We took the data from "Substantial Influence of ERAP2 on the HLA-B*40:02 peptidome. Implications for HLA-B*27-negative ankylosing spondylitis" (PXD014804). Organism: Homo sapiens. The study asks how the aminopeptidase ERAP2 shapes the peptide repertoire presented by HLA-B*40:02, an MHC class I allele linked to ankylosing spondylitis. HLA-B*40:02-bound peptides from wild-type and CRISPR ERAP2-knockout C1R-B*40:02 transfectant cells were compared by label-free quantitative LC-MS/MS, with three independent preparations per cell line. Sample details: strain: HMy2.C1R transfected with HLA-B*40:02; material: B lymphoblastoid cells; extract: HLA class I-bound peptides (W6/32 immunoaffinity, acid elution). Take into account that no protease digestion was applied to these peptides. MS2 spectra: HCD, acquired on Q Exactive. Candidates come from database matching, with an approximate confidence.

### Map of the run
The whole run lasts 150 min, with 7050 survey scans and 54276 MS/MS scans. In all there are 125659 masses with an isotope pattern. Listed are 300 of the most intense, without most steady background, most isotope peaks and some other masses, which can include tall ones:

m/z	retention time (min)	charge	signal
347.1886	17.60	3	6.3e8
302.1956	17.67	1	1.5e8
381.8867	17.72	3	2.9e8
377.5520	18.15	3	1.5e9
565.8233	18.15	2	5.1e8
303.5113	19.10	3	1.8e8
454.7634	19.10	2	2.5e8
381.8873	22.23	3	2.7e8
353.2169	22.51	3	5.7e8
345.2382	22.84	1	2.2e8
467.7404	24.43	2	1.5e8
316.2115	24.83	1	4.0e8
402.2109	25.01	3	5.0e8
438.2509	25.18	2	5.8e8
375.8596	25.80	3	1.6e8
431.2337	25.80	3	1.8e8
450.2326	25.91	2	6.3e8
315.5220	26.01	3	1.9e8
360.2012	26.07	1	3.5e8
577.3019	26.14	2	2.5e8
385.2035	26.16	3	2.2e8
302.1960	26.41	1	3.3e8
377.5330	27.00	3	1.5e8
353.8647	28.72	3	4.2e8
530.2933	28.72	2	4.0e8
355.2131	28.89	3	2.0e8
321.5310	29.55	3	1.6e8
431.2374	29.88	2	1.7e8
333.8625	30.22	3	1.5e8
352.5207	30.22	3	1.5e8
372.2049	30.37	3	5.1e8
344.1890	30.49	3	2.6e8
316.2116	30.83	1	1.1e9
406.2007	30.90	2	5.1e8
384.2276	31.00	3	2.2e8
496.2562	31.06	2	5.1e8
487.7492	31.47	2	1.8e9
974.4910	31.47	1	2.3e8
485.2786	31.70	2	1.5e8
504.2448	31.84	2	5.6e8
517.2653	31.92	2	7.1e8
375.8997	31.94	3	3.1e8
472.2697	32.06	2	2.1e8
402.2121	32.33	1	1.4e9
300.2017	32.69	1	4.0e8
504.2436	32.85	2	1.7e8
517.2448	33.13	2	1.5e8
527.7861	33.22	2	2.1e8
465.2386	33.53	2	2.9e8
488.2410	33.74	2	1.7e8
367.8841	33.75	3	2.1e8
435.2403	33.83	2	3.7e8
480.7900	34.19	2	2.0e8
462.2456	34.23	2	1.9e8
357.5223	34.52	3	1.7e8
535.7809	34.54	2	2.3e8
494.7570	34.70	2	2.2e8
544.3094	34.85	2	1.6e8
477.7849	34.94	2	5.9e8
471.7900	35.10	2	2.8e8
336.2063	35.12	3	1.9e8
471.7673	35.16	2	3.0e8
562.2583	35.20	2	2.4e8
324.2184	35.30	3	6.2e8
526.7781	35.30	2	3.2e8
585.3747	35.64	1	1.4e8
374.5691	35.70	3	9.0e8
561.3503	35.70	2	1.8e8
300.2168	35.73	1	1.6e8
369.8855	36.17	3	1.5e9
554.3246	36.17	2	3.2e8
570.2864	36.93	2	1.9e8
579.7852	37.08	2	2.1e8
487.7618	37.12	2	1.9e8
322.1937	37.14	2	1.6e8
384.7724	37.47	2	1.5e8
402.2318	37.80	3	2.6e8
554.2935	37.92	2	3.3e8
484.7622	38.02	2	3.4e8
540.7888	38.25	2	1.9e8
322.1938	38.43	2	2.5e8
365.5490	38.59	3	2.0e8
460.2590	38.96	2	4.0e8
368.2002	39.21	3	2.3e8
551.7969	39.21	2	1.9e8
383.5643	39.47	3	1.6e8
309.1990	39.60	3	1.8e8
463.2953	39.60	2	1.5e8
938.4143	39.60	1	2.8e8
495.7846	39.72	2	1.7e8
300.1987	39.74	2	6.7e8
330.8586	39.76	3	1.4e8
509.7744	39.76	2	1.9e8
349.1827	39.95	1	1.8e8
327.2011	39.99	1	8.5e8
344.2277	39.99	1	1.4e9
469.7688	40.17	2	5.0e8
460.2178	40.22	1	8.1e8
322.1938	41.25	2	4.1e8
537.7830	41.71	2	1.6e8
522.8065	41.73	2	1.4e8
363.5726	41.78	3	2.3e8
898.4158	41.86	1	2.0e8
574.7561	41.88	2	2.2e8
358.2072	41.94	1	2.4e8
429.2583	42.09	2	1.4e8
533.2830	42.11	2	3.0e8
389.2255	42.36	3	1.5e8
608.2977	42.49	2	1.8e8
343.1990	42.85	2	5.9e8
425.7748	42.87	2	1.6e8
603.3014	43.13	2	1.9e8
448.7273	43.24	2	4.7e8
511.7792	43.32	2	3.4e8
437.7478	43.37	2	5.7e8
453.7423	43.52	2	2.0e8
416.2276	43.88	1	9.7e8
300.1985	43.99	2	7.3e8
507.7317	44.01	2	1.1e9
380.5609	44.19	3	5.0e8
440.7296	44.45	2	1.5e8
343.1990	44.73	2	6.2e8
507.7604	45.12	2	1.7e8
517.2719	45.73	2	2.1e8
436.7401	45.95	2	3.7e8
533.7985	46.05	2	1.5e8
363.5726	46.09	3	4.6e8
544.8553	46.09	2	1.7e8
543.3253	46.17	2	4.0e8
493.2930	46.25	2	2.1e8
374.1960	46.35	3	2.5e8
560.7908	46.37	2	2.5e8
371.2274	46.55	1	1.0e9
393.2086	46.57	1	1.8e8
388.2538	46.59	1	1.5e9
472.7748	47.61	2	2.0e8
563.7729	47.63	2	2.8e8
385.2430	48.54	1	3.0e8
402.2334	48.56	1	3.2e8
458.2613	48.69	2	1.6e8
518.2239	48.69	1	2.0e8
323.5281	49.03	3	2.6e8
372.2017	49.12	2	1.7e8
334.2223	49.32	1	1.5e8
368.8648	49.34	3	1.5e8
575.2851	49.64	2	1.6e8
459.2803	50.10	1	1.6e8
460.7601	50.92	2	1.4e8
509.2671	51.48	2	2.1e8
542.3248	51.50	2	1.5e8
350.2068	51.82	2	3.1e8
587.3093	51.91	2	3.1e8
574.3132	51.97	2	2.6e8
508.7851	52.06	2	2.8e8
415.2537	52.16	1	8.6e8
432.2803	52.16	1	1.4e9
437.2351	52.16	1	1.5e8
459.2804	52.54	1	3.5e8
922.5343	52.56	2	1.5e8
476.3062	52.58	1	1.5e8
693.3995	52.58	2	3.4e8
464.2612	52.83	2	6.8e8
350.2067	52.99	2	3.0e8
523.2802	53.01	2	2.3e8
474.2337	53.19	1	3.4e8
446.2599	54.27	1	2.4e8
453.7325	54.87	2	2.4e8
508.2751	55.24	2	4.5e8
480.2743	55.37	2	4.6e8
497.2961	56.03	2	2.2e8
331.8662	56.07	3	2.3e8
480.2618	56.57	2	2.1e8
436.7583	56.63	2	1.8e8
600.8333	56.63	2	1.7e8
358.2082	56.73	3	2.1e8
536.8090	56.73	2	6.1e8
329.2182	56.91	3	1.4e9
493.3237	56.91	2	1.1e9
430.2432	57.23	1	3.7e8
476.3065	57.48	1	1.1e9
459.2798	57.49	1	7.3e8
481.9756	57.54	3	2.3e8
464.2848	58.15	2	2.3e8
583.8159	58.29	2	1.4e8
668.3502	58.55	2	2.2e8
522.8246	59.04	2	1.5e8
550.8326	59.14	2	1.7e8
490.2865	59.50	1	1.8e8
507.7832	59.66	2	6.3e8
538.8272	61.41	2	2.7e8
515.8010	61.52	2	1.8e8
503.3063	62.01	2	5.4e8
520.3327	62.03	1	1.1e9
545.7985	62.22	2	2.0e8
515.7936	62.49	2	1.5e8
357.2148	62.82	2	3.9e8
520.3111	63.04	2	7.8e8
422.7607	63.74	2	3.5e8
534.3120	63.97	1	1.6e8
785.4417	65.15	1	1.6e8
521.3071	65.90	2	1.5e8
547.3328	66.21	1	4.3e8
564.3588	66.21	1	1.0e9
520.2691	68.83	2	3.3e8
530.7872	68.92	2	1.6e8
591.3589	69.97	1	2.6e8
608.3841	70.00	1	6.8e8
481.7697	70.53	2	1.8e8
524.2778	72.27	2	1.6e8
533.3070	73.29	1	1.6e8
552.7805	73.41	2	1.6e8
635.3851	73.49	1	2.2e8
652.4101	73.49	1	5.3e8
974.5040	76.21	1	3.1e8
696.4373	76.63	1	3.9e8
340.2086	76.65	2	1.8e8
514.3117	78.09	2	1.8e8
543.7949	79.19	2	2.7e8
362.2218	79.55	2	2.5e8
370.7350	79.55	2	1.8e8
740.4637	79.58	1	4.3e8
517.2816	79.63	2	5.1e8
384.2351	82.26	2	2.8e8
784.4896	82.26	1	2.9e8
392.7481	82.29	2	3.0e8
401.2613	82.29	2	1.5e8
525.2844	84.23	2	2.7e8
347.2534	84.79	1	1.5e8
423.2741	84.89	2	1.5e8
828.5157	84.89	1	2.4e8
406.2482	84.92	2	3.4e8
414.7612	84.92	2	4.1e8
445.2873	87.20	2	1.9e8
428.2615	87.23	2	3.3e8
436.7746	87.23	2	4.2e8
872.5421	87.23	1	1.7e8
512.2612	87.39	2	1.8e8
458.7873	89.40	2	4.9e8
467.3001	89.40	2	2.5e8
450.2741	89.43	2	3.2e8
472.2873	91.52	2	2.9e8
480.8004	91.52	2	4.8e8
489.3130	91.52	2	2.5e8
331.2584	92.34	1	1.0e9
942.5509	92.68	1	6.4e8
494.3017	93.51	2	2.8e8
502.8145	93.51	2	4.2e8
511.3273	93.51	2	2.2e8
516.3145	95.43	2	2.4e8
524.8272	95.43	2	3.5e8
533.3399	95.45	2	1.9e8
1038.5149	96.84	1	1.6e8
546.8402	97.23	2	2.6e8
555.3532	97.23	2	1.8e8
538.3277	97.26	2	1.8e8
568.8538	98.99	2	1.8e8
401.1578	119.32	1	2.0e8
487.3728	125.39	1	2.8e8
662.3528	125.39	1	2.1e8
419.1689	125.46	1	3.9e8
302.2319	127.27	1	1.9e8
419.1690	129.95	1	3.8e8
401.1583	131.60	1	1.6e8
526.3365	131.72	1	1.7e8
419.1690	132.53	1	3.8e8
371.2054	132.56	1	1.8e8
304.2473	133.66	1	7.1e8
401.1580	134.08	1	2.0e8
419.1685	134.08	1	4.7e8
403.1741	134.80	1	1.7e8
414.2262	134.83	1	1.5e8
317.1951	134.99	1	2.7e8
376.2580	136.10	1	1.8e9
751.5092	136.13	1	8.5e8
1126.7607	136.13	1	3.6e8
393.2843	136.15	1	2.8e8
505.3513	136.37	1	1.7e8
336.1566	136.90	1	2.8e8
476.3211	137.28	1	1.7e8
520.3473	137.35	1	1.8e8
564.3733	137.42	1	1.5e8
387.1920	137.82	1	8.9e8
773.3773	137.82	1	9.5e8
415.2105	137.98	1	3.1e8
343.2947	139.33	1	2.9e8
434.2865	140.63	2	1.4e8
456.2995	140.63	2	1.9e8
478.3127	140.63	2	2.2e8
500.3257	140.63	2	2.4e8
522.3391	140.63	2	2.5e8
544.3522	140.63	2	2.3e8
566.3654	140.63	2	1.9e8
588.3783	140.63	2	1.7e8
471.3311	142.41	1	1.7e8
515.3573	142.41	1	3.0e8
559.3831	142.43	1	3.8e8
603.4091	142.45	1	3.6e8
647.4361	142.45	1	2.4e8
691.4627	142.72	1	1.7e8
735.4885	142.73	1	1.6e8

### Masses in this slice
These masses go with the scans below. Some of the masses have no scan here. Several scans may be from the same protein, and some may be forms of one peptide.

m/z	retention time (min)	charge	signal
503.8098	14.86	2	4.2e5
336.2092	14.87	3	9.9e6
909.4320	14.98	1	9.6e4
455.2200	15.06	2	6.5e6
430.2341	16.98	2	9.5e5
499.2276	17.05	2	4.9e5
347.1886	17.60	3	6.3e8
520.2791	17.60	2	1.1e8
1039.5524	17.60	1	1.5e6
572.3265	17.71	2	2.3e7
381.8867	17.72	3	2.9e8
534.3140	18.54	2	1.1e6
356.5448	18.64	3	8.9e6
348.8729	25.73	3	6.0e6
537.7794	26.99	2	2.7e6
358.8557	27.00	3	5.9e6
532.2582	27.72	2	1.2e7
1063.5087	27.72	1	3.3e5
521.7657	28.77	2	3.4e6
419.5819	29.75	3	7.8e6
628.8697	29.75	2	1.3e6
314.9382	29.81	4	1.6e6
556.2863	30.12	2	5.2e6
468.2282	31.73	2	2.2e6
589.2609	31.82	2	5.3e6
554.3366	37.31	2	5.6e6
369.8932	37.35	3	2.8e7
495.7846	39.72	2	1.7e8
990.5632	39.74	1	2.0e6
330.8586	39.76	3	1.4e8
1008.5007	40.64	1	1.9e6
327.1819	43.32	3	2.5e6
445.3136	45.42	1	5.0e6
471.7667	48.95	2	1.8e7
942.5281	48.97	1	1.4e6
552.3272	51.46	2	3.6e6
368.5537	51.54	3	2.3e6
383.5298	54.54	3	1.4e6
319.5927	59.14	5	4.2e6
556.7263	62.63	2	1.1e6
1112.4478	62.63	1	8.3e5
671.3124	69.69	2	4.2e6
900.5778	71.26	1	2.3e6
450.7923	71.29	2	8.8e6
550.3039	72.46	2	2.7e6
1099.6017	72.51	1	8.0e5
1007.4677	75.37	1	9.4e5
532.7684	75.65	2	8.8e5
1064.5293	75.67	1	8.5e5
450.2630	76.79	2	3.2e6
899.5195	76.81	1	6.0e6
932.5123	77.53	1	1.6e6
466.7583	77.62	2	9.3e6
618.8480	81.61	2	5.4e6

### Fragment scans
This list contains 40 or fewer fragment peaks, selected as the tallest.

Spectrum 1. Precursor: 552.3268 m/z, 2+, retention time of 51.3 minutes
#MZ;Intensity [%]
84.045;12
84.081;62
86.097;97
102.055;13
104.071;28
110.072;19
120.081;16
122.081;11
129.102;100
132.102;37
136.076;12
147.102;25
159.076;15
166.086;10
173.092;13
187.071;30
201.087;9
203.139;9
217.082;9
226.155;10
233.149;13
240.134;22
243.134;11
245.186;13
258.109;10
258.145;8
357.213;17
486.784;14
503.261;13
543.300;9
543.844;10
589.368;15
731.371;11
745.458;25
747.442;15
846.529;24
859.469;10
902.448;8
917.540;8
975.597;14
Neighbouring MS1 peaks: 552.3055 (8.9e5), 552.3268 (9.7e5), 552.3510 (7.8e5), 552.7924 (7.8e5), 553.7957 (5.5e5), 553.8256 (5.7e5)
Best hit: KEVPNYKLI
Confidence in the match: near certain
Protein: Small ribosomal subunit protein eS25 (RPS25, P62851)
Annotation: [(84.045, "imm(E-H2O)"), (84.081, "imm(K-NH3)"), (86.097, "imm(L/I)"), (102.055, "imm(E)"), (132.102, "y1"), (136.076, "imm(Y)"), (240.134, "b2-H2O"), (245.186, "y2"), (258.145, "b2"), (357.213, "b3"), (486.784, "b8++"), (503.261, "int PNYK"), (731.371, "b6"), (747.442, "y6"), (859.469, "b7")]

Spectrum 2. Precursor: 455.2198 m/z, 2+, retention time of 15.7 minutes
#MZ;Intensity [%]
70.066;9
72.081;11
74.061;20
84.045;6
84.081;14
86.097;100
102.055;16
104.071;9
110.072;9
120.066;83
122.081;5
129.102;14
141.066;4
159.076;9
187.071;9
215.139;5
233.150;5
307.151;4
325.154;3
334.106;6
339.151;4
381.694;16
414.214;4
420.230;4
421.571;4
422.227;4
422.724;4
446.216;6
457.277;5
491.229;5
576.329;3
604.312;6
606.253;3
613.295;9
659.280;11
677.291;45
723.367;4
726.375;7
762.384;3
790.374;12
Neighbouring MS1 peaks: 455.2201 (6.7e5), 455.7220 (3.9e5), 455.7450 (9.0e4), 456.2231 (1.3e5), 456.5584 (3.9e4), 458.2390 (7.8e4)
Best hit: GEM[Oxidation]KGSAIT
Confidence in the match: near certain
Protein: Large ribosomal subunit protein uL14 (RPL23, P62829)
Annotation: [(74.061, "imm(T)"), (84.045, "imm(E-H2O)"), (84.081, "imm(K-NH3)"), (86.097, "imm(L/I)"), (102.055, "y1-H2O"), (120.066, "y1"), (159.076, "a2"), (187.071, "b2"), (215.139, "y2-H2O"), (233.150, "y2"), (334.106, "b3"), (339.151, "b7++"), (446.216, "prec-H2O++"), (576.329, "y6"), (606.253, "b6"), (613.295, "b7-CH4SO"), (659.280, "b7-H2O"), (677.291, "b7"), (723.367, "y7"), (726.375, "b8-CH4SO"), (762.384, "a8"), (790.374, "b8")]

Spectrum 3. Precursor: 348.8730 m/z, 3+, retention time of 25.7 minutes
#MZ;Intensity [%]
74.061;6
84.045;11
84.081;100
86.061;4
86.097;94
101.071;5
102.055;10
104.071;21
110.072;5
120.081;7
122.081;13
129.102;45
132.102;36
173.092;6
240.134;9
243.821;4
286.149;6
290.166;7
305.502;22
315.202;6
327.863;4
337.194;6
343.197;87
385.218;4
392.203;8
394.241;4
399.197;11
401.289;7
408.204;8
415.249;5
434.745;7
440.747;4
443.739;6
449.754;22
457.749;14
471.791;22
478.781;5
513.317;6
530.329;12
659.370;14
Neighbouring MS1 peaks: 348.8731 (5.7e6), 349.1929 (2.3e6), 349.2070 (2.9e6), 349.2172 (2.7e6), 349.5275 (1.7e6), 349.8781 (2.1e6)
Best hit: KEKEERLL
Confidence in the match: near certain
Protein: Biorientation of chromosomes in cell division protein 1-like 1 (BOD1L1, Q8NFC6)
Annotation: [(84.045, "imm(E-H2O)"), (84.081, "imm(K-NH3)"), (86.097, "imm(L/I)"), (102.055, "imm(E)"), (132.102, "y1"), (240.134, "b2-H2O"), (286.149, "int ER"), (343.197, "prec-NH3+++"), (392.203, "b6-NH3++"), (394.241, "y6++"), (401.289, "y3"), (449.754, "y7-H2O++"), (530.329, "y4"), (659.370, "y5")]

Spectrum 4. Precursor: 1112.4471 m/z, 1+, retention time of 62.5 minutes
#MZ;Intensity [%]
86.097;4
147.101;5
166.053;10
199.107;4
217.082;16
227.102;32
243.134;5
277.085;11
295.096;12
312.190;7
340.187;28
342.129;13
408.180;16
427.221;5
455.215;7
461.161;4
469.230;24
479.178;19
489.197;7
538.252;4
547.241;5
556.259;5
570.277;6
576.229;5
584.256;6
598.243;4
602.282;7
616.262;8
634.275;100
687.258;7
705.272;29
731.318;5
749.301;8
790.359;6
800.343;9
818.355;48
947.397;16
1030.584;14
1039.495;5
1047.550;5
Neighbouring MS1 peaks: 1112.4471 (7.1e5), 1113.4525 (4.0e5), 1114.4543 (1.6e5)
Best hit: SEFDPEIEM[Oxidation]
Confidence in the match: near certain
Protein: Tripartite motif-containing protein 44 (TRIM44, Q96DX7)
Annotation: [(86.097, "imm(L/I)"), (166.053, "y1"), (199.107, "int PE-CO"), (217.082, "b2"), (227.102, "int PE"), (243.134, "int EI"), (277.085, "y2-H2O"), (295.096, "y2"), (340.187, "int PEI"), (342.129, "int DPE"), (408.180, "y3"), (455.215, "int DPEI"), (469.230, "int PEIE"), (479.178, "b4"), (489.197, "int EFDP"), (570.277, "y5-CH4SO"), (576.229, "b5"), (616.262, "y5-H2O"), (634.275, "y5"), (687.258, "b6-H2O"), (705.272, "b6"), (749.301, "y6"), (790.359, "a7"), (800.343, "b7-H2O"), (818.355, "b7"), (947.397, "b8")]

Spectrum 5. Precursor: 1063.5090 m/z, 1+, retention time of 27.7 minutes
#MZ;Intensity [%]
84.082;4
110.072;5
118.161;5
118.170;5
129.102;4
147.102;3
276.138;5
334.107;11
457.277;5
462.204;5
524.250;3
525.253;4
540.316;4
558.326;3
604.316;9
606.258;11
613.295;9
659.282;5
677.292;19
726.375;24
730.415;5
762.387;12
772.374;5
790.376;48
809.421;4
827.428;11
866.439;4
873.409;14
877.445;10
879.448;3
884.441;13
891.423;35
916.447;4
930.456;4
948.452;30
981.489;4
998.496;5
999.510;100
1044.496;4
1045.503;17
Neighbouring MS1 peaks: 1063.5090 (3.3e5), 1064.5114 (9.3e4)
Relative to scan 2, this peptide measures about 154.08 Da heavier. The peaks in common include scan 2's b3, b6, b7 and b8. Moved by the same mass: that scan's y6 to 730.415 (y8 here), y7 to 877.445 (y9 here).
Best hit: GEM[Oxidation]KGSAITGP
Confidence in the match: near certain
Protein: Large ribosomal subunit protein uL14 (RPL23, P62829)
Annotation: [(84.082, "imm(K-NH3)"), (276.138, "int M[Oxidation]K"), (334.107, "b3"), (462.204, "b4"), (606.258, "b6"), (613.295, "b7-CH4SO"), (659.282, "b7-H2O"), (677.292, "b7"), (726.375, "b8-CH4SO"), (730.415, "y8"), (762.387, "a8"), (772.374, "b8-H2O"), (790.376, "b8"), (827.428, "b9-CH4SO"), (873.409, "b9-H2O"), (877.445, "y9"), (891.423, "b9"), (948.452, "b10"), (999.510, "prec-CH4SO"), (1045.503, "prec-H2O")]

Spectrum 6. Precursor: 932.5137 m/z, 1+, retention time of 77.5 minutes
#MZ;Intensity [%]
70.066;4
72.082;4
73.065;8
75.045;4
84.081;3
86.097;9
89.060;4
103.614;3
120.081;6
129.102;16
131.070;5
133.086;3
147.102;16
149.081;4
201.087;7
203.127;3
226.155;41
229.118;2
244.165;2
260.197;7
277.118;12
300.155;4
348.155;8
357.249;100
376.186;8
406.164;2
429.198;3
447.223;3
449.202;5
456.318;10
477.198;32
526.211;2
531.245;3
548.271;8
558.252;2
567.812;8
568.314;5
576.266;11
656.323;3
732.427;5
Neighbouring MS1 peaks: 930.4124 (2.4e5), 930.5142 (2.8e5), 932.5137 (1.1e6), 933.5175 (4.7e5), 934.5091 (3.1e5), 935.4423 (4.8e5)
Best hit: AEFEVPKL
Confidence in the match: near certain
Protein: F-box/WD repeat-containing protein 8 (FBXW8, Q8N3Y1)
Annotation: [(70.066, "imm(P)"), (72.082, "imm(V)"), (84.081, "imm(K-NH3)"), (86.097, "imm(L/I)"), (120.081, "imm(F)"), (201.087, "b2"), (226.155, "int PK"), (229.118, "int EV"), (260.197, "y2"), (277.118, "int EF"), (348.155, "b3"), (357.249, "y3"), (376.186, "int FEV"), (449.202, "a4"), (456.318, "y4"), (477.198, "b4"), (548.271, "a5"), (558.252, "b5-H2O"), (576.266, "b5"), (732.427, "y6")]

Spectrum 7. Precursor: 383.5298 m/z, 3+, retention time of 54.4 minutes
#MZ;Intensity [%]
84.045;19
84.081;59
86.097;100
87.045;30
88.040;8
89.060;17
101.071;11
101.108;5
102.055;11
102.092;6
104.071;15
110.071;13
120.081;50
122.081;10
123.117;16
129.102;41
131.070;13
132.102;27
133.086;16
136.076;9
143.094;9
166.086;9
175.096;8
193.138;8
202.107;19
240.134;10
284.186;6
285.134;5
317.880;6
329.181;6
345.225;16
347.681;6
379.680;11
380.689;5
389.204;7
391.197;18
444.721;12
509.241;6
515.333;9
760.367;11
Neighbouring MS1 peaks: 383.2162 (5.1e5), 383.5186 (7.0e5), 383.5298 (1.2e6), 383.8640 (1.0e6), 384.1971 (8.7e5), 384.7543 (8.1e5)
Best hit: KEAFFHQEL
Confidence in the match: near certain
Protein: General transcription factor 3C polypeptide 5 (GTF3C5, Q9Y5Q8)
Annotation: [(84.045, "imm(E-H2O)"), (84.081, "imm(K-NH3)"), (86.097, "imm(L/I)"), (101.071, "imm(Q)"), (101.108, "a1"), (102.055, "imm(E)"), (110.071, "imm(H)"), (120.081, "imm(F)"), (132.102, "y1"), (240.134, "b2-H2O"), (329.181, "b3"), (380.689, "b6++"), (389.204, "y3"), (444.721, "b7++"), (509.241, "b8++"), (760.367, "b6")]

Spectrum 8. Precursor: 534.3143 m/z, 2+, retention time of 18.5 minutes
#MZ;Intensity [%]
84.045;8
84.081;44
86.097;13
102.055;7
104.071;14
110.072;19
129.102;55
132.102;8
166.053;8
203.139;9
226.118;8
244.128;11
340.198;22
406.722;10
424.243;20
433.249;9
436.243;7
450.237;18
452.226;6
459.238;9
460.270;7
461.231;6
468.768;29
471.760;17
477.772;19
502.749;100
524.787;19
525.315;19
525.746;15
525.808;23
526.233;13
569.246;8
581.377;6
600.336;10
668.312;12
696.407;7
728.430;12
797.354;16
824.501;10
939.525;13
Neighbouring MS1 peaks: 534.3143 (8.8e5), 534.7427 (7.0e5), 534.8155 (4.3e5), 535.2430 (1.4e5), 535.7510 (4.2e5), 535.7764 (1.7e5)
Best hit: KDKDIKHAL
Confidence in the match: near certain
Protein: Protein furry homolog-like (FRYL, O94915) (or a close relative)
Annotation: [(84.081, "imm(K-NH3)"), (86.097, "imm(L/I)"), (110.072, "imm(H)"), (132.102, "y1"), (203.139, "y2"), (226.118, "b2-H2O"), (244.128, "b2"), (340.198, "y3"), (424.243, "b7-H2O++"), (433.249, "b7++"), (468.768, "b8++"), (581.377, "y5"), (600.336, "b5"), (696.407, "y6"), (728.430, "b6"), (824.501, "y7"), (939.525, "y8")]

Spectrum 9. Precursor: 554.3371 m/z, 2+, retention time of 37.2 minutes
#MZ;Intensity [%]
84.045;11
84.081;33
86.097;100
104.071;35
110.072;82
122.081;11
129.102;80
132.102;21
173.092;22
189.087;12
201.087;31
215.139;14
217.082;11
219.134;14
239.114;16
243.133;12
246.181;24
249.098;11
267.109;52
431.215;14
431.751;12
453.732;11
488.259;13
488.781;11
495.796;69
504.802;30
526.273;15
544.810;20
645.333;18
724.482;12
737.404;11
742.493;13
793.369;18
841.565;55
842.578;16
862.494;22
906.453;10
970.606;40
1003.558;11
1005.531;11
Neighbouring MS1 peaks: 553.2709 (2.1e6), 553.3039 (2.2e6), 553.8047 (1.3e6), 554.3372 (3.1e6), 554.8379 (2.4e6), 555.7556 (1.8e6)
Best hit: HEVNRILKV
Confidence in the match: near certain
Protein: N-alpha-acetyltransferase 35, NatC auxiliary subunit (NAA35, Q5VZE5)
Annotation: [(84.045, "imm(E-H2O)"), (84.081, "imm(K-NH3)"), (86.097, "imm(L/I)"), (110.072, "imm(H)"), (239.114, "a2"), (246.181, "y2"), (249.098, "b2-H2O"), (267.109, "b2"), (431.751, "b7++"), (495.796, "b8++"), (742.493, "y6"), (841.565, "y7"), (862.494, "b7"), (970.606, "y8")]

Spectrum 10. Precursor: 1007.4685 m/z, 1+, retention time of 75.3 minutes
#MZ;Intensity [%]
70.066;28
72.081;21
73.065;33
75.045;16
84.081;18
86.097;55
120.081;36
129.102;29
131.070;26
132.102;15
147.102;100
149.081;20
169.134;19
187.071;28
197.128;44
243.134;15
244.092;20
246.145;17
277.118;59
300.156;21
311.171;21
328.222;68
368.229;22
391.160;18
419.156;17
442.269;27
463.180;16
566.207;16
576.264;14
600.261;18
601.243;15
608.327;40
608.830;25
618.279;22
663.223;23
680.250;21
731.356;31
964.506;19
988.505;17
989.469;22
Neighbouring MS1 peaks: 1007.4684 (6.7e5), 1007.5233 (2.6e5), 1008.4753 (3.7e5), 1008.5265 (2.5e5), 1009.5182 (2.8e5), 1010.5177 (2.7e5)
Best hit: FEIGEGENL
Confidence in the match: near certain
Protein: Peptidyl-prolyl cis-trans isomerase FKBP4 (FKBP4, Q02790)
Annotation: [(86.097, "imm(L/I)"), (120.081, "imm(F)"), (132.102, "y1"), (244.092, "int GEG"), (246.145, "y2"), (277.118, "b2"), (300.156, "int EIG"), (576.264, "b5"), (600.261, "y6-H2O"), (601.243, "y6-NH3"), (618.279, "y6"), (731.356, "y7"), (989.469, "prec-H2O")]

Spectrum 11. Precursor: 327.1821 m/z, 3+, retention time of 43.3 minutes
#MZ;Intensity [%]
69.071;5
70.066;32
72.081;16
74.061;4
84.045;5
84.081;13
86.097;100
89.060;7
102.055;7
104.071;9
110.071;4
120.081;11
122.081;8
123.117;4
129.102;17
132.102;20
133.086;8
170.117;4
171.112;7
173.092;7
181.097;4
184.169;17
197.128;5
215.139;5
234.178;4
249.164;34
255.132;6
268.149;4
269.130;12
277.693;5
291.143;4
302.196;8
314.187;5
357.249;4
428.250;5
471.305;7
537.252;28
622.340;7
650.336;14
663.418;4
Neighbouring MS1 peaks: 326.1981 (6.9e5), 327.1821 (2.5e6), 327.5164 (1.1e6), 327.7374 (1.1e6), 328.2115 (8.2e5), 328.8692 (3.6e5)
Best hit: RENHIPTL
Confidence in the match: likely
Protein: Protein broad-minded (TBC1D32, Q96NH3), if the peptide is right
Annotation: [(70.066, "imm(P)"), (74.061, "imm(T)"), (84.045, "imm(E-H2O)"), (86.097, "imm(L/I)"), (102.055, "imm(E)"), (110.071, "imm(H)"), (132.102, "y1"), (215.139, "y2-H2O"), (269.130, "b4++"), (537.252, "b4"), (622.340, "a5"), (650.336, "b5")]

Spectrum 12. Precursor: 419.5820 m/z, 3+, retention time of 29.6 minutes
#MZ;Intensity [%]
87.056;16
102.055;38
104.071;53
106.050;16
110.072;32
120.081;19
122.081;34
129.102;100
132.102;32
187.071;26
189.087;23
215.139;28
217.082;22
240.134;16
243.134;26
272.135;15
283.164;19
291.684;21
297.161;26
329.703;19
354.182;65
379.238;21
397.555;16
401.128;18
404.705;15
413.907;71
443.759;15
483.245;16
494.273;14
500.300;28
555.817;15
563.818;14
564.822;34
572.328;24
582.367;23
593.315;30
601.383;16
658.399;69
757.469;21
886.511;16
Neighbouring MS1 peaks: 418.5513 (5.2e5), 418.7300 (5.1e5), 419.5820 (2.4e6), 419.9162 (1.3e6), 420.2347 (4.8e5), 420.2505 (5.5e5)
Best hit: KEIEVGGGRKAI
Confidence in the match: near certain
Protein: Small ribosomal subunit protein eS7 (RPS7, P62081)
Annotation: [(102.055, "imm(E)"), (132.102, "y1"), (240.134, "b2-H2O"), (329.703, "y7++"), (379.238, "y8++"), (413.907, "prec-NH3+++"), (443.759, "y9++"), (483.245, "b4-NH3"), (500.300, "y10++"), (555.817, "y11-H2O++"), (564.822, "y11++"), (601.383, "y6"), (658.399, "y7"), (757.469, "y8"), (886.511, "y9")]

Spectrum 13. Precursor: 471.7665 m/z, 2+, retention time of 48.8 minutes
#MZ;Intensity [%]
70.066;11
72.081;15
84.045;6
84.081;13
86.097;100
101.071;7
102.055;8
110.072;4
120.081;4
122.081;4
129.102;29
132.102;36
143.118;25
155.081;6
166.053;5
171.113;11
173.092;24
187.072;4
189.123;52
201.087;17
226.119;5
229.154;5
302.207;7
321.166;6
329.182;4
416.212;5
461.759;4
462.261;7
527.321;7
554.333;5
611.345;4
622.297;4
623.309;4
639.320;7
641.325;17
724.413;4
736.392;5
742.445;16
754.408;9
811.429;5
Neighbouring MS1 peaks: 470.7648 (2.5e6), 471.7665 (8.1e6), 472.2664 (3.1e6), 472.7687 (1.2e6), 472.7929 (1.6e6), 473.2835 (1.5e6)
Best hit: AEKSPQLGL
Confidence in the match: near certain
Protein: WD repeat-containing protein WRAP73 (WRAP73, Q9P2S5)
Annotation: [(70.066, "imm(P)"), (84.045, "imm(E-H2O)"), (84.081, "imm(K-NH3)"), (86.097, "imm(L/I)"), (101.071, "imm(Q)"), (102.055, "imm(E)"), (132.102, "y1"), (171.113, "y2-H2O"), (173.092, "a2"), (189.123, "y2"), (201.087, "b2"), (226.119, "int PQ"), (302.207, "y3"), (321.166, "b6++"), (329.182, "b3"), (416.212, "b4"), (527.321, "y5"), (623.309, "b6-H2O"), (641.325, "b6"), (736.392, "b7-H2O"), (742.445, "y7"), (754.408, "b7"), (811.429, "b8")]

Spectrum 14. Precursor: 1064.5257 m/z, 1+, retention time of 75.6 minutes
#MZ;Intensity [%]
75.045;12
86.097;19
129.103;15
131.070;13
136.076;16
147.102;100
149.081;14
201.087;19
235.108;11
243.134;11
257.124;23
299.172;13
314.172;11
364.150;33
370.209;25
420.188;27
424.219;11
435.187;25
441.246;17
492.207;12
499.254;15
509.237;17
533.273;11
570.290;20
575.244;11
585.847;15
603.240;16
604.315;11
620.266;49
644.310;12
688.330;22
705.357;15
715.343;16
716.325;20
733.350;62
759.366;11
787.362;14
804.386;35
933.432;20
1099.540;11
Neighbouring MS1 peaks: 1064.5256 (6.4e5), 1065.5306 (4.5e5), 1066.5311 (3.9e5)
Best hit: AEYAGQLAEL
Confidence in the match: near certain
Protein: Ski-like protein (SKIL, P12757)
Annotation: [(86.097, "imm(L/I)"), (136.076, "imm(Y)"), (201.087, "b2"), (235.108, "int YA"), (243.134, "y2-H2O"), (257.124, "int AGQ"), (299.172, "int GQL"), (314.172, "y3-H2O"), (364.150, "b3"), (370.209, "int AGQL"), (420.188, "int YAGQ"), (435.187, "b4"), (492.207, "b5"), (603.240, "b6-NH3"), (620.266, "b6"), (705.357, "a7"), (715.343, "b7-H2O"), (716.325, "b7-NH3"), (733.350, "b7"), (787.362, "b8-NH3"), (804.386, "b8"), (933.432, "b9")]

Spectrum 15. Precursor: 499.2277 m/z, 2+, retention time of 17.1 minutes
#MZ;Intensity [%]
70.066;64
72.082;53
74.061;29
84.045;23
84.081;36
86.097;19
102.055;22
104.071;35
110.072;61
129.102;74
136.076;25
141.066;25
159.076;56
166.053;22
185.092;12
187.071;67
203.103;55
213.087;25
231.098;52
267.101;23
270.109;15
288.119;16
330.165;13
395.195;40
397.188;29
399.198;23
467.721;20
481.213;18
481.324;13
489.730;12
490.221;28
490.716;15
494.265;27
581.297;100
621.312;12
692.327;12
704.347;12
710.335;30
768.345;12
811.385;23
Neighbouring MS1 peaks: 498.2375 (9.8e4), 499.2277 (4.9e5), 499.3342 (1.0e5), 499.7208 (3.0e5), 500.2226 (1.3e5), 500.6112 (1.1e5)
Best hit: GETESVKTM[Oxidation]
Confidence in the match: near certain
Protein: Mitogen-activated protein kinase kinase kinase kinase 4 (MAP4K4, O95819)
Annotation: [(72.082, "imm(V)"), (74.061, "imm(T)"), (84.045, "imm(E-H2O)"), (84.081, "imm(K-NH3)"), (102.055, "imm(E)"), (159.076, "a2"), (166.053, "y1"), (187.071, "b2"), (203.103, "y2-CH4SO"), (213.087, "int ET-H2O"), (231.098, "int ET"), (267.101, "y2"), (270.109, "b3-H2O"), (288.119, "b3"), (395.195, "y3"), (397.188, "y7-H2O++"), (490.221, "prec-H2O++"), (490.716, "prec-NH3++"), (494.265, "y4"), (581.297, "y5"), (692.327, "y6-H2O"), (710.335, "y6"), (811.385, "y7")]

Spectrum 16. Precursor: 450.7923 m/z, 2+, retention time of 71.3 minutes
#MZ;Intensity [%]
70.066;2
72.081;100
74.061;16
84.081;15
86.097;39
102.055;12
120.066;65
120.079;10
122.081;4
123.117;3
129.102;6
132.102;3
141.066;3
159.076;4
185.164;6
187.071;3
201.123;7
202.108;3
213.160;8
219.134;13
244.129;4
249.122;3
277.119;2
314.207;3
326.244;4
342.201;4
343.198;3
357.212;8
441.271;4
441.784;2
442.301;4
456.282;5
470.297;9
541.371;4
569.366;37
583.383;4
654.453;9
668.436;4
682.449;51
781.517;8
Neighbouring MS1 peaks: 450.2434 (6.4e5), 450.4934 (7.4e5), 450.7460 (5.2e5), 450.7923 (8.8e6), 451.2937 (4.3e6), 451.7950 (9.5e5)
Best hit: KDIIVLVT
Confidence in the match: very likely
Protein: Neutral amino acid transporter A (SLC1A4, P43007)
Annotation: [(72.081, "imm(V)"), (74.061, "imm(T)"), (84.081, "imm(K-NH3)"), (86.097, "imm(L/I)"), (102.055, "y1-H2O"), (120.066, "y1"), (185.164, "int IV-CO"), (201.123, "y2-H2O"), (213.160, "int IV"), (219.134, "y2"), (244.129, "b2"), (314.207, "y3-H2O"), (326.244, "int IIV"), (342.201, "int DII"), (357.212, "b3"), (441.271, "int DIIV"), (441.784, "prec-H2O++"), (442.301, "a4"), (470.297, "b4"), (541.371, "a5"), (569.366, "b5"), (654.453, "a6"), (682.449, "b6"), (781.517, "b7")]

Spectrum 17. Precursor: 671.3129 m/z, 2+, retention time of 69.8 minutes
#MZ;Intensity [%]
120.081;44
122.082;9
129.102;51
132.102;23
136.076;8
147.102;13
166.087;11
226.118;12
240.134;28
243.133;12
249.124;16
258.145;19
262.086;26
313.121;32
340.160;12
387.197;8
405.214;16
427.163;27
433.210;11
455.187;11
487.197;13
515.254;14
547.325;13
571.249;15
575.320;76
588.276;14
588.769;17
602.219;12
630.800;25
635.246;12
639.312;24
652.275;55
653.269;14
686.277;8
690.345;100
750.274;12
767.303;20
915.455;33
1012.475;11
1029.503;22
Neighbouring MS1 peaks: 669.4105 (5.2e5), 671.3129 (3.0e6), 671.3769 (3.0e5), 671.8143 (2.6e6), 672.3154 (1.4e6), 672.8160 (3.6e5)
Best hit: KEFGIDPQNM[Oxidation]F
Confidence in the match: near certain
Protein: Glucose-6-phosphate isomerase (GPI, P06744)
Annotation: [(120.081, "imm(F)"), (166.087, "y1"), (226.118, "int PQ"), (240.134, "b2-H2O"), (249.124, "y2-CH4SO"), (258.145, "b2"), (262.086, "int NM[Oxidation]"), (313.121, "y2"), (340.160, "int PQN"), (405.214, "b3"), (427.163, "y3"), (433.210, "int FGID"), (455.187, "int DPQN"), (487.197, "int PQNM[Oxidation]"), (515.254, "b9++"), (547.325, "a5"), (575.320, "b5"), (588.276, "y5-CH4SO"), (588.769, "b10++"), (635.246, "y5-NH3"), (639.312, "prec-CH4SO++"), (652.275, "y5"), (690.345, "b6"), (750.274, "y6-NH3"), (767.303, "y6"), (915.455, "b8"), (1012.475, "b9-NH3"), (1029.503, "b9")]

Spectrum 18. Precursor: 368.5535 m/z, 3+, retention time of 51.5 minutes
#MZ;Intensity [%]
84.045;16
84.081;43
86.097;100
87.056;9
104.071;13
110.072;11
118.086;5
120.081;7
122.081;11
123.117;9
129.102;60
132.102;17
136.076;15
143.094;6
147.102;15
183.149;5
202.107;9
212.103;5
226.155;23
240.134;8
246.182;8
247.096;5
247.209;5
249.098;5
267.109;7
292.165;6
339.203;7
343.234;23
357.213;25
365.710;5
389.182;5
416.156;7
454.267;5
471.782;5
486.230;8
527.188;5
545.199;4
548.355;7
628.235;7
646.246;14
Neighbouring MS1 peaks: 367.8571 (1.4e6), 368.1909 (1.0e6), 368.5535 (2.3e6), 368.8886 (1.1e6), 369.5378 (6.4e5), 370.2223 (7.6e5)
Best hit: KEVPNYKLI
Confidence in the match: very likely
Protein: Small ribosomal subunit protein eS25 (RPS25, P62851)
Annotation: [(84.045, "imm(E-H2O)"), (84.081, "imm(K-NH3)"), (86.097, "imm(L/I)"), (87.056, "imm(N)"), (132.102, "y1"), (136.076, "imm(Y)"), (240.134, "b2-H2O"), (339.203, "b3-H2O"), (357.213, "b3"), (365.710, "y6-NH3++"), (454.267, "b4")]

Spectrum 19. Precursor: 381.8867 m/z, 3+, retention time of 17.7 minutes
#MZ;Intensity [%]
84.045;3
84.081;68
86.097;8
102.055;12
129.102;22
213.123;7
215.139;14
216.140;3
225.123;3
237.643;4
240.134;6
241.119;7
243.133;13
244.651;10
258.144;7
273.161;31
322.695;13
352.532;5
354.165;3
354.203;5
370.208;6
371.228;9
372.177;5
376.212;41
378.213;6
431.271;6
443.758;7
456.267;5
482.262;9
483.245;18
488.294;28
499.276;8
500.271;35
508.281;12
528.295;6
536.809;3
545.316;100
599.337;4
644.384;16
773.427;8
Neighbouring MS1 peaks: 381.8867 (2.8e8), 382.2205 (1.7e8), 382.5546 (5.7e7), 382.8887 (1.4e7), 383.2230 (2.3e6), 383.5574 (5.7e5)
Compared with scan 12, this peptide measures about 113.09 Da lighter. Shifted by that mass, divided by the ion's charge: scan 12's y6 to 488.294 (y5 here), y7 to 545.316 (y6 here), y7++ to 273.161 (y6++ here), y8 to 644.384 (y7 here), y8++ to 322.695 (y7++ here).
Best hit: KEIEVGGGRKA
Confidence in the match: near certain
Protein: Small ribosomal subunit protein eS7 (RPS7, P62081)
Annotation: [(84.045, "imm(E-H2O)"), (84.081, "imm(K-NH3)"), (86.097, "imm(L/I)"), (102.055, "imm(E)"), (215.139, "int EI-CO"), (216.140, "y4++"), (225.123, "int EI-H2O"), (240.134, "b2-H2O"), (241.119, "b2-NH3"), (243.133, "int EI"), (244.651, "y5++"), (258.144, "b2"), (273.161, "y6++"), (322.695, "y7++"), (354.165, "int EIE-H2O"), (354.203, "b3-NH3"), (371.228, "b3"), (372.177, "int EIE"), (376.212, "prec-NH3+++"), (378.213, "y8-H2O++"), (431.271, "y4"), (443.758, "y9++"), (482.262, "b4-H2O"), (483.245, "b4-NH3"), (488.294, "y5"), (499.276, "y10-H2O++"), (500.271, "b4"), (508.281, "y10++"), (545.316, "y6"), (599.337, "b5"), (644.384, "y7"), (773.427, "y8")]

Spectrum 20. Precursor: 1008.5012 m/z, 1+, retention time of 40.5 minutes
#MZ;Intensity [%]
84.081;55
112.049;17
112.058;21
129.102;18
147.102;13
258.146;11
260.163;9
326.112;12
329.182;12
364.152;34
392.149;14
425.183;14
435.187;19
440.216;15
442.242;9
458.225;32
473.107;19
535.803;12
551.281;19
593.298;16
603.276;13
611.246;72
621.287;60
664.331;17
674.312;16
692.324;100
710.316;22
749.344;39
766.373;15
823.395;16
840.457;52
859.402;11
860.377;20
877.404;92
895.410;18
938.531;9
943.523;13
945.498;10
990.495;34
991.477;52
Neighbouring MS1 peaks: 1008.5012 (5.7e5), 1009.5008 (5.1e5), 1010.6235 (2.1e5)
Best hit: KEAEYAGQL
Confidence in the match: near certain
Protein: Ski-like protein (SKIL, P12757)
Annotation: [(84.081, "imm(K-NH3)"), (258.146, "b2"), (260.163, "y2"), (329.182, "b3"), (364.152, "int AEY"), (435.187, "int AEYA"), (440.216, "b4-H2O"), (458.225, "b4"), (551.281, "y5"), (603.276, "b5-H2O"), (621.287, "b5"), (664.331, "a6"), (674.312, "b6-H2O"), (692.324, "b6"), (749.344, "b7"), (859.402, "b8-H2O"), (860.377, "b8-NH3"), (877.404, "b8"), (990.495, "prec-H2O"), (991.477, "prec-NH3")]

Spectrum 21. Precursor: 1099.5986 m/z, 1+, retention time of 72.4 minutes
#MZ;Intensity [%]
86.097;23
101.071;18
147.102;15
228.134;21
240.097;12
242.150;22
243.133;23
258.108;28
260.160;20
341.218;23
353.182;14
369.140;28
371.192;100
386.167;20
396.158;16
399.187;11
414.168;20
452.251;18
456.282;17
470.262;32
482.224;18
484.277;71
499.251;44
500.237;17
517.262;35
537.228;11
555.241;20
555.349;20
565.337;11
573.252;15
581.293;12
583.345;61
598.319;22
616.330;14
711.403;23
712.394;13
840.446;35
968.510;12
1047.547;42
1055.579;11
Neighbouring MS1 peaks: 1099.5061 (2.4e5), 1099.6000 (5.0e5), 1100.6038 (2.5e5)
Best hit: LEQLVQEQL
Confidence in the match: near certain
Protein: Bcl-2-like protein 12 (BCL2L12, Q9HB09)
Annotation: [(86.097, "imm(L/I)"), (101.071, "imm(Q)"), (228.134, "int VQ"), (240.097, "int EQ-H2O"), (242.150, "y2-H2O"), (243.133, "b2"), (258.108, "int EQ"), (260.160, "y2"), (341.218, "int QLV"), (371.192, "b3"), (386.167, "int QEQ"), (456.282, "a4"), (470.262, "int EQLV"), (484.277, "b4"), (499.251, "y4-H2O"), (500.237, "y4-NH3"), (517.262, "y4"), (555.349, "a5"), (565.337, "b5-H2O"), (583.345, "b5"), (598.319, "y5-H2O"), (616.330, "y5"), (711.403, "b6"), (712.394, "y6-NH3"), (840.446, "b7"), (968.510, "b8")]

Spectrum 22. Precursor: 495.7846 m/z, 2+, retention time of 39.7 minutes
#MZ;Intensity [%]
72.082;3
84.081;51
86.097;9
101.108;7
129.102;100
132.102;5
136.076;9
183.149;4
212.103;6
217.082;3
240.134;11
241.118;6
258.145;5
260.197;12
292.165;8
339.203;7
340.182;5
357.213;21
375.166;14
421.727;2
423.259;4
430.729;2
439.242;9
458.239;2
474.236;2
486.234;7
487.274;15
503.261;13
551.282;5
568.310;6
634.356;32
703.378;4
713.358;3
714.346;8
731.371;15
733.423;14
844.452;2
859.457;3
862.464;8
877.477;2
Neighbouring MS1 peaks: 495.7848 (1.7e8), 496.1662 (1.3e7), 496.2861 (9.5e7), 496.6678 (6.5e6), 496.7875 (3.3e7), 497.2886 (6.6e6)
Compared with scan 1, this peptide measures about 113.08 Da lighter. The peaks in common include that scan's b2, b3, b6 and y1. Moved by the same mass: scan 1's y6 to 634.356 (y5 here).
Best hit: KEVPNYKL
Confidence in the match: near certain
Protein: Small ribosomal subunit protein eS25 (RPS25, P62851)
Annotation: [(72.082, "imm(V)"), (84.081, "imm(K-NH3)"), (86.097, "imm(L/I)"), (101.108, "a1"), (132.102, "y1"), (136.076, "imm(Y)"), (212.103, "int PN"), (240.134, "b2-H2O"), (241.118, "b2-NH3"), (258.145, "b2"), (260.197, "y2"), (292.165, "int YK"), (339.203, "b3-H2O"), (340.182, "b3-NH3"), (357.213, "b3"), (375.166, "int PNY"), (421.727, "b7-NH3++"), (423.259, "y3"), (474.236, "int VPNY"), (487.274, "prec-NH3++"), (503.261, "int PNYK"), (551.282, "b5-NH3"), (568.310, "b5"), (634.356, "y5"), (703.378, "a6"), (713.358, "b6-H2O"), (714.346, "b6-NH3"), (731.371, "b6"), (733.423, "y6"), (844.452, "y7-H2O"), (862.464, "y7")]

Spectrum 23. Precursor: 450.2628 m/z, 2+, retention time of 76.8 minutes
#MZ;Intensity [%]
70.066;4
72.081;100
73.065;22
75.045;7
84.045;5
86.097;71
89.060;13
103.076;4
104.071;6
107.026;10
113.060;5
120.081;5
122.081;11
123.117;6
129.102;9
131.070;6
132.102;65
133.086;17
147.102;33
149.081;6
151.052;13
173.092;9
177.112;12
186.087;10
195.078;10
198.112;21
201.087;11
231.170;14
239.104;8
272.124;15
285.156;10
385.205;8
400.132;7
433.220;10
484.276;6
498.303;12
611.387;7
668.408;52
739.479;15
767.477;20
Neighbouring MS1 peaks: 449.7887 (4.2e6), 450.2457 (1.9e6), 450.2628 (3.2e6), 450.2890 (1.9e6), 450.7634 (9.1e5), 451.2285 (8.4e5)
Best hit: AEALVGQVL
Confidence in the match: very likely
Protein: Conserved oligomeric Golgi complex subunit 2 (COG2, Q14746)
Annotation: [(72.081, "imm(V)"), (84.045, "imm(E-H2O)"), (86.097, "imm(L/I)"), (132.102, "y1"), (173.092, "a2"), (186.087, "int GQ"), (201.087, "b2"), (231.170, "y2"), (272.124, "b3"), (285.156, "int VGQ"), (385.205, "b4"), (484.276, "b5")]
Likely also present: REIVIGVL [z=2] - b4 498.303, b5 611.387, b6 668.408, b7 767.477

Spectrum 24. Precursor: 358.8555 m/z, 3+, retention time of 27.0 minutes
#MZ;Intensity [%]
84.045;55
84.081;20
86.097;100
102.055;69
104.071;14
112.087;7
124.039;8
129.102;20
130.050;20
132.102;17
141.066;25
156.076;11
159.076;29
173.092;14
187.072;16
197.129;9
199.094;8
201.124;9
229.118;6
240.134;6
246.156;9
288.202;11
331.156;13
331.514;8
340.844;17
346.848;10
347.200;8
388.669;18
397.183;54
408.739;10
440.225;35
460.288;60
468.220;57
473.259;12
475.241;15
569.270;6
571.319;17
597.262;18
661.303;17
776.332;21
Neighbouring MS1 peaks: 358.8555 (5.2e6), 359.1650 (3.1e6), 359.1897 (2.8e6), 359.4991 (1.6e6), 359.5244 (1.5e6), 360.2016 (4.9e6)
Best hit: EERAETARL
Confidence in the match: near certain
Protein: T-complex protein 1 subunit beta (CCT2, P78371)
Annotation: [(84.045, "imm(E-H2O)"), (86.097, "imm(L/I)"), (102.055, "a1"), (112.087, "imm(R-NH3)"), (132.102, "y1"), (173.092, "int TA"), (199.094, "b3-H2O++"), (288.202, "y2"), (397.183, "b3-H2O"), (408.739, "y7++"), (460.288, "y4"), (468.220, "b4-H2O"), (473.259, "y8++"), (571.319, "y5-H2O"), (597.262, "b5-H2O")]

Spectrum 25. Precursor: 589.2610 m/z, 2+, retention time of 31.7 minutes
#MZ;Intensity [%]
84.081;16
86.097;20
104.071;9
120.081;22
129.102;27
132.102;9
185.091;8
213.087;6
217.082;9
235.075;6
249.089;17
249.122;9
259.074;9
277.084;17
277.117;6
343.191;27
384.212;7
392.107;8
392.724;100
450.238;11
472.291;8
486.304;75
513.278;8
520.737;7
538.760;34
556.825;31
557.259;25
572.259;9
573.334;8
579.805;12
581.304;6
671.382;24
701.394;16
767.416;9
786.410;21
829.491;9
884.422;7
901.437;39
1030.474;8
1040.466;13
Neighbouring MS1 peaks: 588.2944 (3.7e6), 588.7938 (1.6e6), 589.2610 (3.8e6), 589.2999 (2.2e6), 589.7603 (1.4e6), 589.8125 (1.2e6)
Best hit: M[Oxidation]EDDGQPRTL
Confidence in the match: near certain
Protein: Nucleolysin TIAR (TIAL1, Q01085)
Annotation: [(86.097, "imm(L/I)"), (132.102, "y1"), (213.087, "b2-CH4SO"), (249.089, "a2"), (259.074, "b2-H2O"), (277.084, "b2"), (392.107, "b3"), (486.304, "y4"), (557.259, "prec-CH4SO++"), (671.382, "y6"), (786.410, "y7"), (901.437, "y8"), (1030.474, "y9")]

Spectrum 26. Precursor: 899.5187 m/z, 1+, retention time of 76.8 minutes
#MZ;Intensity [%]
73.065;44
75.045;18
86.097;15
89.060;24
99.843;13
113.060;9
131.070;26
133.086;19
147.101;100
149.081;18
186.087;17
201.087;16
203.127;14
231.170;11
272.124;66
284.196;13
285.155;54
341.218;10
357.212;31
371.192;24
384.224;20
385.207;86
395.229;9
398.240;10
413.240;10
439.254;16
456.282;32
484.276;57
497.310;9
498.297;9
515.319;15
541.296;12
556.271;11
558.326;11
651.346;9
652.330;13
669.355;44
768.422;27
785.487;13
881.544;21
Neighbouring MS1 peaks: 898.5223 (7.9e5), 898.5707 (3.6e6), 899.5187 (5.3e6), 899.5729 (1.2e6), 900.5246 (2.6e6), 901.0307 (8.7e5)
Same neutral mass as scan 23, at another charge and at about the same time. Shared peaks include that scan's b2, b3, b4, b5 and y2.
Best hit: AEALVGQVL
Confidence in the match: near certain
Protein: Conserved oligomeric Golgi complex subunit 2 (COG2, Q14746)
Annotation: [(86.097, "imm(L/I)"), (201.087, "b2"), (231.170, "y2"), (272.124, "b3"), (284.196, "int ALV"), (285.155, "int VGQ"), (341.218, "y3-H2O"), (357.212, "a4"), (384.224, "int VGQV"), (385.207, "b4"), (398.240, "y4-H2O"), (413.240, "int EALV"), (456.282, "a5"), (484.276, "b5"), (515.319, "y5"), (541.296, "b6"), (651.346, "b7-H2O"), (652.330, "b7-NH3"), (669.355, "b7"), (768.422, "b8")]

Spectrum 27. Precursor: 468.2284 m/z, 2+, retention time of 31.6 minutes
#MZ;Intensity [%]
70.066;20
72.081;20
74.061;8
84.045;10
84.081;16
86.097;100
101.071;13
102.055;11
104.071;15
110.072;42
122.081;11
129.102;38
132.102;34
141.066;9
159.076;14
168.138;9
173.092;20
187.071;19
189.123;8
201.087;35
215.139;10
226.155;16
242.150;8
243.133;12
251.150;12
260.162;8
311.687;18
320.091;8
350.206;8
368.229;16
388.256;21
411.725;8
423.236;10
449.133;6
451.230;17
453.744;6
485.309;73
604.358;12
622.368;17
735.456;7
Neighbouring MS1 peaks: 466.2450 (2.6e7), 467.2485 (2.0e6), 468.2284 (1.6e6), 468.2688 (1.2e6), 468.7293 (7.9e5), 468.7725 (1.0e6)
Best hit: GDM[Oxidation]EVKQL
Confidence in the match: near certain
Protein: Stathmin-3 (STMN3, Q9NZ72)
Annotation: [(72.081, "imm(V)"), (84.045, "imm(E-H2O)"), (84.081, "imm(K-NH3)"), (86.097, "imm(L/I)"), (101.071, "imm(Q)"), (102.055, "imm(E)"), (132.102, "y1"), (242.150, "y2-H2O"), (243.133, "y2-NH3"), (260.162, "y2"), (320.091, "b3"), (388.256, "y3"), (449.133, "b4")]

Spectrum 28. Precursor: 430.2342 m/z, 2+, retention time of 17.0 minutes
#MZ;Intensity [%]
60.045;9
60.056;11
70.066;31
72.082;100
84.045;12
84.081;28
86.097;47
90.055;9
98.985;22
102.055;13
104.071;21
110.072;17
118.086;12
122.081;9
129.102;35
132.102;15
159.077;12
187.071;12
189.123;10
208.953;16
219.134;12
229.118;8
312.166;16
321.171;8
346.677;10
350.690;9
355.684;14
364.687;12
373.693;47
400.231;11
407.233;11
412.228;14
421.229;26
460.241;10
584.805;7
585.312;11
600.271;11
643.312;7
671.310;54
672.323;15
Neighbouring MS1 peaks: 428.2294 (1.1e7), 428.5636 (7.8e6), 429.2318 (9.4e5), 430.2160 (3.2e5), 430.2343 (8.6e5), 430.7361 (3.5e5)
Best hit: RDKPGSSL
Confidence in the match: very likely
Protein: SHC SH2 domain-binding protein 1 (SHCBP1, Q8NEM2)
Annotation: [(60.045, "imm(S)"), (70.066, "imm(P)"), (84.081, "imm(K-NH3)"), (86.097, "imm(L/I)"), (132.102, "y1"), (219.134, "y2"), (312.166, "b6-H2O++"), (321.171, "b6++"), (355.684, "b7-H2O++"), (364.687, "b7++"), (400.231, "b3"), (421.229, "prec-H2O++"), (460.241, "y5")]

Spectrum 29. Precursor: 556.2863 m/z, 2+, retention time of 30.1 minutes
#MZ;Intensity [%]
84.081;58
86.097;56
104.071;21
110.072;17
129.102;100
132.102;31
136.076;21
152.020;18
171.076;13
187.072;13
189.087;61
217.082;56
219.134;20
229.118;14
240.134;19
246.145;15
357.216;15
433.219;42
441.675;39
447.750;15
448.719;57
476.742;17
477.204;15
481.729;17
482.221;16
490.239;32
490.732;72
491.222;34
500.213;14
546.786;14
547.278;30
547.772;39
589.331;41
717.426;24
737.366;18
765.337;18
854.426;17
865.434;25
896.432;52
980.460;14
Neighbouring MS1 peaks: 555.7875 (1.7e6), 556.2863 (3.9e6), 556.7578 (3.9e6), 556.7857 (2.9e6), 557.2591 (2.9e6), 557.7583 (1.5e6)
Best hit: KETEKNYSL
Confidence in the match: likely
Protein: Rho GTPase-activating protein 10 (ARHGAP10, A1A4S6), if the peptide is right
Annotation: [(84.081, "imm(K-NH3)"), (86.097, "imm(L/I)"), (132.102, "y1"), (136.076, "imm(Y)"), (219.134, "y2"), (240.134, "b2-H2O"), (481.729, "b8-H2O++"), (482.221, "b8-NH3++"), (547.278, "prec-H2O++"), (547.772, "prec-NH3++"), (854.426, "y7"), (980.460, "b8")]

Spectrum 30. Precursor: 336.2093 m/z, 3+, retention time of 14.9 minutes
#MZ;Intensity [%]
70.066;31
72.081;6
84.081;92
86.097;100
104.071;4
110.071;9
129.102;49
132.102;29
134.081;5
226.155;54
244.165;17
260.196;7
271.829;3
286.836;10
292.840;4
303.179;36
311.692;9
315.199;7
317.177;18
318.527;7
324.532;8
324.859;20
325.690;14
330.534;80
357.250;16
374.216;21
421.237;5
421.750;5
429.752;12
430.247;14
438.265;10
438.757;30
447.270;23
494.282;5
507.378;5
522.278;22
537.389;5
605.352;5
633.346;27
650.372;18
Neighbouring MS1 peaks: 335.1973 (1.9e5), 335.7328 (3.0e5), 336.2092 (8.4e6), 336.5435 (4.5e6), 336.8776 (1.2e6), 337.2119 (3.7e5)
Best hit: KERVHPKL
Confidence in the match: very likely
Protein: DNA replication licensing factor MCM2 (MCM2, P49736)
Annotation: [(70.066, "imm(P)"), (72.081, "imm(V)"), (84.081, "imm(K-NH3)"), (86.097, "imm(L/I)"), (110.071, "imm(H)"), (132.102, "y1"), (226.155, "int PK"), (260.196, "y2"), (317.177, "b5-NH3++"), (325.690, "b5++"), (330.534, "prec-NH3+++"), (357.250, "y3"), (374.216, "b6++"), (429.752, "b7-NH3++"), (438.265, "b7++"), (522.278, "int ERVH"), (633.346, "b5-NH3"), (650.372, "b5")]

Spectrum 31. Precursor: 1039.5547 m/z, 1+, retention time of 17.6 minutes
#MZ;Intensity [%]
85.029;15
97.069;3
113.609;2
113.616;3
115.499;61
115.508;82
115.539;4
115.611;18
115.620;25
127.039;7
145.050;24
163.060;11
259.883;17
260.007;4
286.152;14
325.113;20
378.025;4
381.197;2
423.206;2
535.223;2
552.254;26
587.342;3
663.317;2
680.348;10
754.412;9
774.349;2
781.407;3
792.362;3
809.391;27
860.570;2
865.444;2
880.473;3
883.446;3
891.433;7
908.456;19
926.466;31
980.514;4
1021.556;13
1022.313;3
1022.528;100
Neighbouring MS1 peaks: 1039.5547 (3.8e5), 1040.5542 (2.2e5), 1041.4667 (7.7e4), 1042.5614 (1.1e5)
Best hit: REHEKEVL
Confidence in the match: near certain
Protein: Stathmin (STMN1, P16949)
Annotation: [(286.152, "b2"), (423.206, "b3"), (535.223, "b4-NH3"), (552.254, "b4"), (663.317, "b5-NH3"), (680.348, "b5"), (754.412, "y6"), (792.362, "b6-NH3"), (809.391, "b6"), (865.444, "y7-H2O"), (883.446, "y7"), (891.433, "b7-NH3"), (908.456, "b7"), (1021.556, "prec-H2O"), (1022.528, "prec-NH3")]

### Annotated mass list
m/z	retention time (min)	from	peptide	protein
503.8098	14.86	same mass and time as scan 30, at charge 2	KERVHPKL	MCM2
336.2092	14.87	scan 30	KERVHPKL	MCM2
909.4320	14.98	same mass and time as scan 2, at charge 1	GEM[Oxidation]KGSAIT	RPL23
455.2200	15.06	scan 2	GEM[Oxidation]KGSAIT	RPL23
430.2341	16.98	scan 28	RDKPGSSL	SHCBP1
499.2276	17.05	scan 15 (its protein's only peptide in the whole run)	GETESVKTM[Oxidation]	MAP4K4 (rests on one peptide)
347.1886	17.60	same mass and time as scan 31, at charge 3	REHEKEVL	STMN1
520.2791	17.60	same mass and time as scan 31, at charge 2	REHEKEVL	STMN1
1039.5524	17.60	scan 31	REHEKEVL	STMN1
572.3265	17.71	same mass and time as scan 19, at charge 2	KEIEVGGGRKA	RPS7
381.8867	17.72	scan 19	KEIEVGGGRKA	RPS7
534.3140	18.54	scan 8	KDKDIKHAL	FRYL (or a close relative)
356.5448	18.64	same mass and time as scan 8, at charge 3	KDKDIKHAL	FRYL (or a close relative)
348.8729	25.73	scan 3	KEKEERLL	BOD1L1
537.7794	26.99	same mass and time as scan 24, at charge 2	EERAETARL	CCT2
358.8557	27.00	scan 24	EERAETARL	CCT2
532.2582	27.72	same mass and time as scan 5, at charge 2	GEM[Oxidation]KGSAITGP	RPL23
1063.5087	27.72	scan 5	GEM[Oxidation]KGSAITGP	RPL23
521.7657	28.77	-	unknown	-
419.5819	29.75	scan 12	KEIEVGGGRKAI	RPS7
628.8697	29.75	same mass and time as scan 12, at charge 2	KEIEVGGGRKAI	RPS7
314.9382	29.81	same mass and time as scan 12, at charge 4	KEIEVGGGRKAI	RPS7
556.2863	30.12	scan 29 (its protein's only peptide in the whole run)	KETEKNYSL (uncertain)	ARHGAP10, if the peptide is right (rests on one peptide)
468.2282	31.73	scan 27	GDM[Oxidation]EVKQL	STMN3
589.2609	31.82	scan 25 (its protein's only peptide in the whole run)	M[Oxidation]EDDGQPRTL	TIAL1 (rests on one peptide)
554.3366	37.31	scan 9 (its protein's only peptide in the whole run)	HEVNRILKV	NAA35 (rests on one peptide)
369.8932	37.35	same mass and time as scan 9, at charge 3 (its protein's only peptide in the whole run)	HEVNRILKV	NAA35 (rests on one peptide)
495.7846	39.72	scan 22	KEVPNYKL	RPS25
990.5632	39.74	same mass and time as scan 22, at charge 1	KEVPNYKL	RPS25
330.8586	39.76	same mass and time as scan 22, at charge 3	KEVPNYKL	RPS25
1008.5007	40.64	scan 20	KEAEYAGQL	SKIL
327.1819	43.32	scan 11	RENHIPTL (uncertain)	TBC1D32, if the peptide is right
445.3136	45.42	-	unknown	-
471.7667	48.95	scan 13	AEKSPQLGL	WRAP73
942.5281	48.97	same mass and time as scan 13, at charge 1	AEKSPQLGL	WRAP73
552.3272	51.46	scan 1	KEVPNYKLI	RPS25
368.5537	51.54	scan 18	KEVPNYKLI	RPS25
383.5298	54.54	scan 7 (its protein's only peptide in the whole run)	KEAFFHQEL	GTF3C5 (rests on one peptide)
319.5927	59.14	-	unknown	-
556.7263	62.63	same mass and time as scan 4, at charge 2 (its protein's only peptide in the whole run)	SEFDPEIEM[Oxidation]	TRIM44 (rests on one peptide)
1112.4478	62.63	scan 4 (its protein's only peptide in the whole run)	SEFDPEIEM[Oxidation]	TRIM44 (rests on one peptide)
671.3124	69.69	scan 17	KEFGIDPQNM[Oxidation]F	GPI
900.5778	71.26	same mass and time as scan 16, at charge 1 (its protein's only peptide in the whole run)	KDIIVLVT	SLC1A4 (rests on one peptide)
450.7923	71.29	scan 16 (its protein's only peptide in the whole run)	KDIIVLVT	SLC1A4 (rests on one peptide)
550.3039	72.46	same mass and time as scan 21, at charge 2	LEQLVQEQL	BCL2L12
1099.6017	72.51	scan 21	LEQLVQEQL	BCL2L12
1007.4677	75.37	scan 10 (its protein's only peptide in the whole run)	FEIGEGENL	FKBP4 (rests on one peptide)
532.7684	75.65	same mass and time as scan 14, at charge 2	AEYAGQLAEL	SKIL
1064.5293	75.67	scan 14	AEYAGQLAEL	SKIL
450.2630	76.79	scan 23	AEALVGQVL	COG2
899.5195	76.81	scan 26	AEALVGQVL	COG2
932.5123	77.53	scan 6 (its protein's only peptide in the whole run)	AEFEVPKL	FBXW8 (rests on one peptide)
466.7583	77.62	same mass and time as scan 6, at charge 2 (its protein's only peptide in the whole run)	AEFEVPKL	FBXW8 (rests on one peptide)
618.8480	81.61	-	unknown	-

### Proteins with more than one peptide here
- Scans 1, 18 and 22: 2 peptides of Small ribosomal subunit protein eS25 (RPS25, P62851). These scans cover residues 60-68 of its 125 residues.
- Scans 2 and 5: 2 peptides of Large ribosomal subunit protein uL14 (RPL23, P62829). These scans cover residues 110-120 of its 140 residues.
- Scans 12 and 19: 2 peptides of Small ribosomal subunit protein eS7 (RPS7, P62081). These scans cover residues 49-60 of its 194 residues.
- Scans 14 and 20: 2 peptides of Ski-like protein (SKIL, P12757). These scans cover residues 625-636 of its 684 residues.